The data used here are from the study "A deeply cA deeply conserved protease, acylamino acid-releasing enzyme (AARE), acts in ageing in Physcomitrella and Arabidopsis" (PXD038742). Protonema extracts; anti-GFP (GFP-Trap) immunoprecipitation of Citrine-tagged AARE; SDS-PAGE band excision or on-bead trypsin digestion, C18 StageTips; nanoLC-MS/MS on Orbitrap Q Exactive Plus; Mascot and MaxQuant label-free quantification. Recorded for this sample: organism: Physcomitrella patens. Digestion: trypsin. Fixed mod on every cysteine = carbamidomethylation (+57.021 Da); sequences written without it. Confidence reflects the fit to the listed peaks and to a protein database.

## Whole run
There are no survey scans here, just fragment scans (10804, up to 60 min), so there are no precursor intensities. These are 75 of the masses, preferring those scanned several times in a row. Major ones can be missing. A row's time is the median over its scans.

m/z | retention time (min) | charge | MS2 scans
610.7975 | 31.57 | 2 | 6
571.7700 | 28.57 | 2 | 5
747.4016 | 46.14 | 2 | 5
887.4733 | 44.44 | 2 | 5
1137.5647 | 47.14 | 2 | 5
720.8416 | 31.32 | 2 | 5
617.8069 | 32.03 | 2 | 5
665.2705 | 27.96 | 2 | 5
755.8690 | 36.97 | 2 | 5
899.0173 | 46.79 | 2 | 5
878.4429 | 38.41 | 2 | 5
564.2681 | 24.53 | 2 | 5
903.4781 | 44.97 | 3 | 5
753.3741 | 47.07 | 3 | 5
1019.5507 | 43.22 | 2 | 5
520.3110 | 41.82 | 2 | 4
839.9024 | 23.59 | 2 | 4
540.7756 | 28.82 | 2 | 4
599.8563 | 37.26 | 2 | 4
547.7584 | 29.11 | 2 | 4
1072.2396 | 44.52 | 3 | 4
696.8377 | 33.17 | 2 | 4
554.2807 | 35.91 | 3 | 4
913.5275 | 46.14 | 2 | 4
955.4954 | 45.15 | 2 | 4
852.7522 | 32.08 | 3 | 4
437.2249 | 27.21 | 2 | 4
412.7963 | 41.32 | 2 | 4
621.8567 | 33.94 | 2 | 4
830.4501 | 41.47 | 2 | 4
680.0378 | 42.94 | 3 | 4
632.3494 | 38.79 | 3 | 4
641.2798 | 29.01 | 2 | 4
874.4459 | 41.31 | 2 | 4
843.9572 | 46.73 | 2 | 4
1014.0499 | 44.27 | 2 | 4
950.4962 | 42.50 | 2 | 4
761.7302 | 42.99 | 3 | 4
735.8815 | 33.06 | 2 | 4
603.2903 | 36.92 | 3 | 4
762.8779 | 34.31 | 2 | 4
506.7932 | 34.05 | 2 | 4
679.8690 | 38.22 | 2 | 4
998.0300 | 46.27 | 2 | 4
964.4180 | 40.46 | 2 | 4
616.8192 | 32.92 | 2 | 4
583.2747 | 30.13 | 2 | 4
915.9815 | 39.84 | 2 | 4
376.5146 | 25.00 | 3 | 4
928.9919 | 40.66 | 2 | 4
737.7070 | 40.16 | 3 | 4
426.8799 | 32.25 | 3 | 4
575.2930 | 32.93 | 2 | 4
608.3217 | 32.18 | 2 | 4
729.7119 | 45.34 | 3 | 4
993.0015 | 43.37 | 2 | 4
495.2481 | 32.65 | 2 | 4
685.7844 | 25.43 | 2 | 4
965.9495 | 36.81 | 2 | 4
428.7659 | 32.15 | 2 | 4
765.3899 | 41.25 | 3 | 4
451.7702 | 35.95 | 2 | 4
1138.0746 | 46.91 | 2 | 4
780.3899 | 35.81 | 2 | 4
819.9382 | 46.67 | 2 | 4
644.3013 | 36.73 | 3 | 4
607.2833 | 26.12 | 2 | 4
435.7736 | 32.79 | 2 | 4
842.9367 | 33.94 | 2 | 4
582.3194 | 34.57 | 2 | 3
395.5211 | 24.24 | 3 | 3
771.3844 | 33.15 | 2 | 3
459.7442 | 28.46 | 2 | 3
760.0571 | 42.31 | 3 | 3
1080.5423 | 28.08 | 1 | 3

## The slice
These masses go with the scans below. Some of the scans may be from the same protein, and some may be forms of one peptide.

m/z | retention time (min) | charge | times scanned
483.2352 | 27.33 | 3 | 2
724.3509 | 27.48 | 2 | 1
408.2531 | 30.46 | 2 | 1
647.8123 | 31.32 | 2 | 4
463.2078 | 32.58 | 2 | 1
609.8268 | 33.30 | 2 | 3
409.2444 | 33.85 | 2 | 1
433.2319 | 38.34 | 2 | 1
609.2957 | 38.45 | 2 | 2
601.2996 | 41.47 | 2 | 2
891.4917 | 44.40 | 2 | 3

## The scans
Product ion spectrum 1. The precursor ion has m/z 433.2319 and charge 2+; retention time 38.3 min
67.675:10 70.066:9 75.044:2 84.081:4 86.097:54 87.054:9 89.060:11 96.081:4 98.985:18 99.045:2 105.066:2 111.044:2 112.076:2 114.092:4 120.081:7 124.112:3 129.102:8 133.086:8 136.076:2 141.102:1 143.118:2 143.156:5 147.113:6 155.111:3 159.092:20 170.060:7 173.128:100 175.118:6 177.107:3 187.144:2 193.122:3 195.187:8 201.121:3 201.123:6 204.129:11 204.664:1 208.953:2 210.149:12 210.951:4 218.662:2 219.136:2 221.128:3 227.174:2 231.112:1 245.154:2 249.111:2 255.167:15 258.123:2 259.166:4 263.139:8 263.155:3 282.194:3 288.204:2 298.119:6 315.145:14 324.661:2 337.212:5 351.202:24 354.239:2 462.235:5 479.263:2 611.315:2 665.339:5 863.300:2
First choice: SIWQFGK (45%)
Protein: Uncharacterized protein (LOC112282460, A9TM36, Physcomitrium patens), if the peptide is right
Labelled peaks: 173.13 a2, 86.10 imm L/I, 351.20 y3, 159.09 imm W, 315.15 int(WQ), 129.10 y1-H2O, 120.08 imm F, 147.11 y1, 201.12 b2, 665.34 y5, 462.24 y4-NH3, 84.08 imm K-NH3, 479.26 y4, 324.66 y5-NH3++

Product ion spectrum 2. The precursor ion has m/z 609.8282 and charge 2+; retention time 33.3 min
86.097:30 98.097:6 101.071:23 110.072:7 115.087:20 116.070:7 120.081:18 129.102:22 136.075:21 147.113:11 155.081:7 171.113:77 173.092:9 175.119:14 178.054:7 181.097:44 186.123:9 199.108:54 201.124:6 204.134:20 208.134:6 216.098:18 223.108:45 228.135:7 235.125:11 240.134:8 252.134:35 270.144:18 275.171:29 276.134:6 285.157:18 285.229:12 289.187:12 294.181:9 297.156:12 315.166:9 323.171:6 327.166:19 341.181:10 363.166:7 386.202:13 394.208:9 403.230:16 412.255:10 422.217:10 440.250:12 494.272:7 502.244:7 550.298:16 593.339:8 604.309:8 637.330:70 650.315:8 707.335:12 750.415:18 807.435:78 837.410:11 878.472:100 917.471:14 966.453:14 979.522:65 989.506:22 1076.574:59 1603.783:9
First choice: AAPTAGISFQAGK (99%)
Protein: Uncharacterized protein (LOC112282460, A9TM36, Physcomitrium patens)
Labelled peaks: 878.47 y9, 807.44 y8, 171.11 int(GI), 637.33 y6, 979.52 y10, 1076.57 y11, 199.11 int(PT), 181.10 int(PT-H2O), 252.13 int(APT-H2O), 86.10 imm L/I, 275.17 y3, 101.07 imm Q, 129.10 y1-H2O, 204.13 y2, 115.09 a2, 327.17 int(PTAG), 120.08 imm F, 750.42 y7, 270.14 int(APT), 403.23 y4, 550.30 y5, 386.20 y4-NH3, 440.25 int(PTAGI), 147.11 y1, 341.18 b4, 186.12 y2-H2O, 394.21 b5-H2O, 173.09 int(TA), 240.13 b3, 363.17 int(SFQ), 155.08 int(TA-H2O), 276.13 int(FQ), 323.17 b4-H2O, 201.12 int(IS)

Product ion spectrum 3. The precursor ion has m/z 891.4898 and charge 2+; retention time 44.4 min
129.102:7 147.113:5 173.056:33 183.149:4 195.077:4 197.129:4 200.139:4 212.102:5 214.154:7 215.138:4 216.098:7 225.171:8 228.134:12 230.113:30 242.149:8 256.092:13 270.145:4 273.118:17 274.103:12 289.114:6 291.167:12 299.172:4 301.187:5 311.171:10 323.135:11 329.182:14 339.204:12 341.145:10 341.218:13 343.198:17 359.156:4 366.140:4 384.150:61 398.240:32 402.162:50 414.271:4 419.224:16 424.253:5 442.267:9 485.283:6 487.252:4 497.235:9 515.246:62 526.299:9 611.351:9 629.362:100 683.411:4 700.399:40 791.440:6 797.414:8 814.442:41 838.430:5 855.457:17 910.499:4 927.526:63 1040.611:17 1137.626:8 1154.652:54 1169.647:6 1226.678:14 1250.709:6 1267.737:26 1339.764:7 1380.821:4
First choice: no peptide assigned
A peptide near this m/z would explain some peaks: ISQIIGPVLDVTFPPGK/2 at m/z 891.01, with 147.11 y1, 301.19 y3, 329.18 b3, 398.24 y4, 442.27 b4, 1226.68 y12, 1339.76 y13

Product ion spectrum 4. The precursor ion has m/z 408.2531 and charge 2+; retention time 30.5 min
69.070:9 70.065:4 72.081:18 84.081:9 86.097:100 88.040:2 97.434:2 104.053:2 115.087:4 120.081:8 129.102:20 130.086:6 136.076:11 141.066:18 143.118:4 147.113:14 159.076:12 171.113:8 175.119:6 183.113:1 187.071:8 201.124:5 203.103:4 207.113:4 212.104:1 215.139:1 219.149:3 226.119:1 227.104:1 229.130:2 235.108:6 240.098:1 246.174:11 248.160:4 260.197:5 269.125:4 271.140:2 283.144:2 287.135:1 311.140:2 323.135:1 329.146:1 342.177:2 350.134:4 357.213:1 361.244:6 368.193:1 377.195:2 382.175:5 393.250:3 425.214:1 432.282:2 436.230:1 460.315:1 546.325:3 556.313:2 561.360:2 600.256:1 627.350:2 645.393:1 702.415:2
First choice: IGVNATLK (99%)
Protein: Uncharacterized protein (LOC112282460, A9TM36, Physcomitrium patens)
Labelled peaks: 86.10 imm L/I, 129.10 y1-H2O, 72.08 imm V, 147.11 y1, 84.08 imm K-NH3, 171.11 b2, 361.24 y3, 130.09 y1-NH3, 260.20 y2, 143.12 a2, 269.13 int(NAT-H2O), 546.33 y5, 702.42 y7, 556.31 b6, 271.14 int(GVN), 432.28 y4, 342.18 int(GVNA), 287.14 int(NAT), 215.14 int(TL), 645.39 y6

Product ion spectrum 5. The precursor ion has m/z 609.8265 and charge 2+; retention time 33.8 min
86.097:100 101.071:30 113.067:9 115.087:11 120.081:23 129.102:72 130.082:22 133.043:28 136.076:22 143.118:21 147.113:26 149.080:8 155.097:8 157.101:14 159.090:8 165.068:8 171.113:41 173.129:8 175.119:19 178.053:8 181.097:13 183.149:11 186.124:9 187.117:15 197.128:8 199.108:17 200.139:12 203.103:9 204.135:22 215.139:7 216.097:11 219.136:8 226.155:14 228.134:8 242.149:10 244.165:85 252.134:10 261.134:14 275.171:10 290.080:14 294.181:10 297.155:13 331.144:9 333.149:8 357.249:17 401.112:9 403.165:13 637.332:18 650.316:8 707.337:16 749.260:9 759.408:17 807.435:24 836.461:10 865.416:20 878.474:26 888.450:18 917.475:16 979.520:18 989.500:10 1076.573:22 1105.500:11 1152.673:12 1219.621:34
Same precursor as scan 2 and at about the same time. Recurring here: that scan's y1, y2, y3, y6, y8, y9, y10 and y11.
First choice: AAPTAGISFQAGK (99%)
Protein: Uncharacterized protein (LOC112282460, A9TM36, Physcomitrium patens)
Labelled peaks: 86.10 imm L/I, 129.10 y1-H2O, 101.07 imm Q, 147.11 y1, 878.47 y9, 807.44 y8, 120.08 imm F, 1076.57 y11, 204.14 y2, 637.33 y6, 979.52 y10, 115.09 a2, 275.17 y3, 242.15 int(AGI), 186.12 y2-H2O

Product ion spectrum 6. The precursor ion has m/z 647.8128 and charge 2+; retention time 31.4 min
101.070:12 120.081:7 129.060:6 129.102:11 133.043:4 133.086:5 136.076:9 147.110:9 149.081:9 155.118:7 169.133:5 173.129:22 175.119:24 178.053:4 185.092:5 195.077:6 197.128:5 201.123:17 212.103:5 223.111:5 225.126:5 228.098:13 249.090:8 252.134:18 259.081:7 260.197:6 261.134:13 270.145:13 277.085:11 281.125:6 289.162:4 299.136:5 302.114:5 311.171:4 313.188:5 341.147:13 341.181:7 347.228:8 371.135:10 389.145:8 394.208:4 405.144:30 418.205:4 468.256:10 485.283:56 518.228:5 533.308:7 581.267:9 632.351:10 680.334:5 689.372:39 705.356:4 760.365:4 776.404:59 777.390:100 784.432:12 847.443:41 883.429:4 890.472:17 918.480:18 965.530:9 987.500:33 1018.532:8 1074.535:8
First choice: M[Oxidation]EQLPVYNER (90%)
Protein: Uncharacterized protein (LOC112282460, A9TM36, Physcomitrium patens)
Labelled peaks: 777.39 y6, 405.14 b3, 175.12 y1, 890.47 y7, 341.15 b3-CH4SO, 101.07 imm Q, 277.09 b2, 136.08 imm Y, 581.27 y4, 249.09 a2, 1018.53 y8, 518.23 b4, 680.33 y5, 760.37 y6-NH3, 418.21 y3

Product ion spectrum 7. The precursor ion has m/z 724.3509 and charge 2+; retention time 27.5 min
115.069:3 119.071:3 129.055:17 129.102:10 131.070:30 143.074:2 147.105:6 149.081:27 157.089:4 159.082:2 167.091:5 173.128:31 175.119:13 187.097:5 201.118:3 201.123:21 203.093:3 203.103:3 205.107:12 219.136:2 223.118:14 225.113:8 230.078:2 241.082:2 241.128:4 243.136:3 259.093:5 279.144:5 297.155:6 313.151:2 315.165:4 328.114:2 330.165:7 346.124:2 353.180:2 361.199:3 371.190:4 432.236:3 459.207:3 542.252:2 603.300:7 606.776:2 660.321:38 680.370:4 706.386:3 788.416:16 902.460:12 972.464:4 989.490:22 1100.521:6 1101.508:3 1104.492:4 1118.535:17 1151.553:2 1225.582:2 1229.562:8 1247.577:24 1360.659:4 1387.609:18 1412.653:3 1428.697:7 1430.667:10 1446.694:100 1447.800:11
First choice: SLEESNKGGNAWR (99%)
Protein: Uncharacterized protein (LOC112282460, A9TM36, Physcomitrium patens)
Labelled peaks: 660.32 y6, 173.13 a2, 1247.58 y11, 989.49 y9, 201.12 b2, 1118.54 y10, 788.42 y7, 175.12 y1, 902.46 y8, 1229.56 y11-H2O, 603.30 y5, 330.17 b3, 1100.52 y10-H2O, 1360.66 y12, 972.46 y9-NH3, 1101.51 y10-NH3, 361.20 y2, 432.24 y3, 459.21 b4, 346.12 int(EES), 328.11 int(EES-H2O)

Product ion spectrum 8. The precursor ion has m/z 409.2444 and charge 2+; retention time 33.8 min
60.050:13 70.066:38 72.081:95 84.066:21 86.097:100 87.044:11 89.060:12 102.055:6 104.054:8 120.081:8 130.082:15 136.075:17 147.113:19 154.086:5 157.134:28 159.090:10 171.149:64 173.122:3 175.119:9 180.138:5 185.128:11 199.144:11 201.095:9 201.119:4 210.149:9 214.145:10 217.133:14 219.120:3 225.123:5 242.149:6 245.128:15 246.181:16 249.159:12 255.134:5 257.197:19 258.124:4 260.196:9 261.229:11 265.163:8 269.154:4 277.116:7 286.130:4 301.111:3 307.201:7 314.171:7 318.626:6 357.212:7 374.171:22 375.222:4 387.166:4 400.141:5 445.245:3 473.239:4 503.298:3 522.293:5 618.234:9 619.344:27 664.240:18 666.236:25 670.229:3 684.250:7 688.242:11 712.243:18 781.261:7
First choice: VVPFEVK (98%)
Protein: Uncharacterized protein (LOC112282460, A9TM36, Physcomitrium patens)
Labelled peaks: 72.08 imm V, 171.15 a2, 70.07 imm P, 619.34 y5, 374.17 int(PFE), 147.11 y1, 246.18 y2, 199.14 b2, 120.08 imm F, 357.21 y3-H2O, 102.06 imm E, 522.29 y4, 375.22 y3, 473.24 int(VPFE)

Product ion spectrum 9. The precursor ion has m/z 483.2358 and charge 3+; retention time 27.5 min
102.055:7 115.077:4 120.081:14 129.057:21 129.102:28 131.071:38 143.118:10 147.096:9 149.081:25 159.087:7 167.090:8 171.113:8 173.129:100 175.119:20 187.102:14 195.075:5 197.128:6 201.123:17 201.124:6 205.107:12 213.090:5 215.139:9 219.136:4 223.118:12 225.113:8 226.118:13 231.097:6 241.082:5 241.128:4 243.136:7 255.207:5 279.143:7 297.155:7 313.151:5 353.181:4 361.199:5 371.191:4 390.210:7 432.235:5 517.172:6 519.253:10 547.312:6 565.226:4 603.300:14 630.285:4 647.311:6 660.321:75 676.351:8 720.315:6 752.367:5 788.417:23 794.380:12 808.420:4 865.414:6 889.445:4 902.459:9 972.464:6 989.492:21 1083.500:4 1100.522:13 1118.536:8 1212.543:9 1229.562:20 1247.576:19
Same neutral mass as scan 7, in a different charge state and at about the same time. The peaks in common include scan 7's y3, y5, y6, y7, y8, y9, y10 and y11.
First choice: SLEESNKGGNAWR (99%)
Protein: Uncharacterized protein (LOC112282460, A9TM36, Physcomitrium patens)
Labelled peaks: 173.13 a2, 660.32 y6, 788.42 y7, 989.49 y9, 1229.56 y11-H2O, 175.12 y1, 1247.58 y11, 201.12 b2, 603.30 y5, 1100.52 y10-H2O, 902.46 y8, 215.14 int(LE-CO), 1118.54 y10, 102.06 imm E, 243.14 int(LE), 972.46 y9-NH3, 432.24 y3, 361.20 y2
Apparently also in the isolation window: VAFQEAGSR/2 at m/z 482.74, with 171.11 b2, 390.21 y4, 519.25 y5, 647.31 y6, 794.38 y7, 865.41 y8

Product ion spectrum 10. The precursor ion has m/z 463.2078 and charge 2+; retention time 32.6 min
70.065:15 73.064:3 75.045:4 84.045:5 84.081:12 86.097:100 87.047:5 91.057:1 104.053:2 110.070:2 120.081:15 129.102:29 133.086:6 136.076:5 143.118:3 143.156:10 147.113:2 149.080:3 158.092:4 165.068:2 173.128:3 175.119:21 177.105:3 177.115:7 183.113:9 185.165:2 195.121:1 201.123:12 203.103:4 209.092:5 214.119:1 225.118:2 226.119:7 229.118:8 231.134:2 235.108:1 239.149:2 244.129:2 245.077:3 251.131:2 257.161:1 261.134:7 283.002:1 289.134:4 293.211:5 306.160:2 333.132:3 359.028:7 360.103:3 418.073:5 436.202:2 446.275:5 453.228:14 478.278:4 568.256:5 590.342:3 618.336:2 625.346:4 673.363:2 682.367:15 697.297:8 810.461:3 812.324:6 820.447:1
First choice: IDEDFMR (99%)
Protein: Uncharacterized protein (LOC112282460, A9TM36, Physcomitrium patens)
Labelled peaks: 86.10 imm L/I, 175.12 y1, 120.08 imm F, 453.23 y3, 201.12 a2, 697.30 y5, 229.12 b2, 812.32 y6, 84.05 imm E-H2O, 568.26 y4, 158.09 y1-NH3, 289.13 y2-NH3, 360.10 int(DED), 245.08 int(DE), 306.16 y2, 104.05 imm M, 436.20 y3-NH3

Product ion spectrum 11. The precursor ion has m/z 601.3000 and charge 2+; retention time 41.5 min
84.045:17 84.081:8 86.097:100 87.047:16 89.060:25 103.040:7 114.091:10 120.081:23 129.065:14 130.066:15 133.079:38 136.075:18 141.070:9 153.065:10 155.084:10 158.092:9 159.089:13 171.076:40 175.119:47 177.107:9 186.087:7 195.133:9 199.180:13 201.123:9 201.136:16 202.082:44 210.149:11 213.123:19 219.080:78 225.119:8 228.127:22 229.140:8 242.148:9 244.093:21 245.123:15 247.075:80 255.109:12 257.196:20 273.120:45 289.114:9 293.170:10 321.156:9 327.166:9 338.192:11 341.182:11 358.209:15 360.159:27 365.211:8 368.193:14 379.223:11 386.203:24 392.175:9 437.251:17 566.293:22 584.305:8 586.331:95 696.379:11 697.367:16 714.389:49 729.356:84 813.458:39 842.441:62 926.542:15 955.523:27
First choice: DMLLYEVYR (99%)
Protein: Uncharacterized protein (LOC112282460, A9TM36, Physcomitrium patens)
Labelled peaks: 86.10 imm L/I, 729.36 y5, 247.08 b2, 219.08 a2, 842.44 y6, 175.12 y1, 360.16 b3, 955.52 y7, 566.29 y4, 136.08 imm Y, 437.25 y3, 84.05 imm E-H2O, 321.16 y2-NH3, 158.09 y1-NH3

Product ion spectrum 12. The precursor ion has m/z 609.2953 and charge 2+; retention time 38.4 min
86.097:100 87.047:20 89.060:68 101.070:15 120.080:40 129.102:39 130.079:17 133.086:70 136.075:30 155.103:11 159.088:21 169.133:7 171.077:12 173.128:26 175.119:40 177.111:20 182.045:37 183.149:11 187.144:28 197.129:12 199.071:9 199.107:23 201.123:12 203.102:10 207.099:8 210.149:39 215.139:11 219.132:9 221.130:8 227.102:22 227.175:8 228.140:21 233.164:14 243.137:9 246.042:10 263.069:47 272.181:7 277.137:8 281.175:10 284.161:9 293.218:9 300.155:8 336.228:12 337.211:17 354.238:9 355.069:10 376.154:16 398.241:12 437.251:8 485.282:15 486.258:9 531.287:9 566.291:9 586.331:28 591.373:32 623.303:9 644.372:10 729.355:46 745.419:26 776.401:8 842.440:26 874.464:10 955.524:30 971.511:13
Relative to scan 11, this peptide measures about 15.99 Da heavier. Recurring here: scan 11's y1, y3, y4, y5, y6 and y7. Moved by the same mass: that scan's b2 to 263.07, b3 to 376.15.
First choice: DM[Oxidation]LLYEVYR (99%)
Protein: Uncharacterized protein (LOC112282460, A9TM36, Physcomitrium patens)
Labelled peaks: 86.10 imm L/I, 263.07 b2, 729.36 y5, 175.12 y1, 136.08 imm Y, 955.52 y7, 842.44 y6, 376.15 b3, 566.29 y4, 199.07 b2-CH4SO, 437.25 y3

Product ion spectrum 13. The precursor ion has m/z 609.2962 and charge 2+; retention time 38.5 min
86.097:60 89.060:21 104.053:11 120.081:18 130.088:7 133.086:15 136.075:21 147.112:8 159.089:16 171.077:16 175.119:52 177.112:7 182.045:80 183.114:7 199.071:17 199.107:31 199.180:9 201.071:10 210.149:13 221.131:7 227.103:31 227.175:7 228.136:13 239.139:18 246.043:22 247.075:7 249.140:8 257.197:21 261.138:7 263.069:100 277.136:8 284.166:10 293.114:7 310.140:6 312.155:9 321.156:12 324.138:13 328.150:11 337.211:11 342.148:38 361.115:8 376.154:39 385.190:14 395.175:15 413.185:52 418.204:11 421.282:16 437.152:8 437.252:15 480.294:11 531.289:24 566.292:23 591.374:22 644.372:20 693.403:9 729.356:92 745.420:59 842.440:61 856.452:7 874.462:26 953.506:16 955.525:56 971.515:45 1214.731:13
The same precursor as scan 12 and at about the same time. Recurring here: scan 12's b2, b3, y1, y3, y4, y5, y6 and y7.
First choice: DM[Oxidation]LLYEVYR (99%)
Protein: Uncharacterized protein (LOC112282460, A9TM36, Physcomitrium patens)
Labelled peaks: 263.07 b2, 729.36 y5, 842.44 y6, 86.10 imm L/I, 955.53 y7, 175.12 y1, 376.15 b3, 566.29 y4, 136.08 imm Y, 199.07 b2-CH4SO, 437.25 y3, 321.16 y2-NH3, 104.05 imm M, 312.16 b3-CH4SO

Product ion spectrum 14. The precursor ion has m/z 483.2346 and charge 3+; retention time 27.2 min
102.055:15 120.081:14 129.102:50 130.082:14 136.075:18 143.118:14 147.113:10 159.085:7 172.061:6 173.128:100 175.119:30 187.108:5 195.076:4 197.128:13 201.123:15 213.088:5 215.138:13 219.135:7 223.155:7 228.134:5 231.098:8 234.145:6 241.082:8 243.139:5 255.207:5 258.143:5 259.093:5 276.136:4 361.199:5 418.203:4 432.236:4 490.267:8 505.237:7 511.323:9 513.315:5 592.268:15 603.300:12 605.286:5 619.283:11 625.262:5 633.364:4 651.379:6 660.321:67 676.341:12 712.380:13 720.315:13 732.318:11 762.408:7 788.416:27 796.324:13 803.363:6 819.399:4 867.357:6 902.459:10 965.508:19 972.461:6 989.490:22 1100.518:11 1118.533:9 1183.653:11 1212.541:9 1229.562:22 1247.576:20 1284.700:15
The same precursor as scan 9 and at about the same time. The peaks in common include that scan's y3, y5, y6, y7, y8, y9, y10 and y11.
First choice: SLEESNKGGNAWR (99%)
Protein: Uncharacterized protein (LOC112282460, A9TM36, Physcomitrium patens)
Labelled peaks: 173.13 a2, 660.32 y6, 175.12 y1, 788.42 y7, 989.49 y9, 1229.56 y11-H2O, 1247.58 y11, 201.12 b2, 102.06 imm E, 603.30 y5, 1100.52 y10-H2O, 902.46 y8, 1118.53 y10, 231.10 int(EE-CO), 241.08 int(EE-H2O), 972.46 y9-NH3, 361.20 y2, 259.09 int(EE), 432.24 y3

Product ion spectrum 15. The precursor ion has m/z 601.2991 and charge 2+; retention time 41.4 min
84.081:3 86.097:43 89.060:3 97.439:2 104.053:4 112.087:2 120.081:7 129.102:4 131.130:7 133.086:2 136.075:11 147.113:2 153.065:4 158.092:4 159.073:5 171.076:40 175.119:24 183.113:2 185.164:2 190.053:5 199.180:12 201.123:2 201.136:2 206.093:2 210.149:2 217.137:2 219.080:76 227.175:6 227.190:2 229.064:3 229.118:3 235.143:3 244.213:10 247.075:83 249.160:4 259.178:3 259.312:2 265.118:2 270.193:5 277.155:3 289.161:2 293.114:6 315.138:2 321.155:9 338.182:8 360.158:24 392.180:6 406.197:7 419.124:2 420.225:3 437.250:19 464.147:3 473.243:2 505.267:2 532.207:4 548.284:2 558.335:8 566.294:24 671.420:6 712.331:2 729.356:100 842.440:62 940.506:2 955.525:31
The same precursor as scan 11 and at about the same time. Recurring here: that scan's b2, b3, y1, y3, y4, y5, y6 and y7.
First choice: DMLLYEVYR (99%)
Protein: Uncharacterized protein (LOC112282460, A9TM36, Physcomitrium patens)
Labelled peaks: 729.36 y5, 247.08 b2, 219.08 a2, 842.44 y6, 86.10 imm L/I, 955.53 y7, 566.29 y4, 175.12 y1, 360.16 b3, 437.25 y3, 199.18 int(LL-CO), 136.08 imm Y, 321.16 y2-NH3, 338.18 y2, 406.20 int(LYE), 293.11 int(YE), 227.18 int(LL), 392.18 int(YEV), 249.16 int(LY-CO), 158.09 y1-NH3, 104.05 imm M, 229.06 b2-H2O, 277.16 int(LY), 420.23 y3-NH3, 229.12 int(EV), 201.12 int(EV-CO), 265.12 int(YE-CO), 548.28 y4-H2O, 505.27 int(LYEV), 473.24 b4, 712.33 y5-NH3, 112.09 imm R-NH3

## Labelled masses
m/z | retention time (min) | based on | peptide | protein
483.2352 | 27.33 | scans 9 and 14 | SLEESNKGGNAWR | Uncharacterized protein (A9TM36)
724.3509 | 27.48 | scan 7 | SLEESNKGGNAWR | Uncharacterized protein (A9TM36)
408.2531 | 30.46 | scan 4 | IGVNATLK | Uncharacterized protein (A9TM36)
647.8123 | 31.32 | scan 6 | M[Oxidation]EQLPVYNER | Uncharacterized protein (A9TM36)
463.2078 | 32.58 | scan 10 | IDEDFMR | Uncharacterized protein (A9TM36)
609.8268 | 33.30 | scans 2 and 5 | AAPTAGISFQAGK | Uncharacterized protein (A9TM36)
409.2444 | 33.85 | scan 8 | VVPFEVK | Uncharacterized protein (A9TM36)
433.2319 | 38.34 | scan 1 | SIWQFGK (only a guess) | Uncharacterized protein (A9TM36), if the peptide is right
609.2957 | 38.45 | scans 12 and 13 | DM[Oxidation]LLYEVYR | Uncharacterized protein (A9TM36)
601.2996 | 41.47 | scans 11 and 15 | DMLLYEVYR | Uncharacterized protein (A9TM36)
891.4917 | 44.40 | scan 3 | unassigned | -

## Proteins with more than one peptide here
- Scans 2, 4, 5, 6, 7, 8, 9, 10, 11, 12, 13, 14 and 15: 7 peptides of Uncharacterized protein (LOC112282460, A9TM36, Physcomitrium patens). These scans cover residues 283-289, 301-309, 315-327, 459-479, 492-501 and 601-607 of its 630 residues. Scan 1 may belong here too.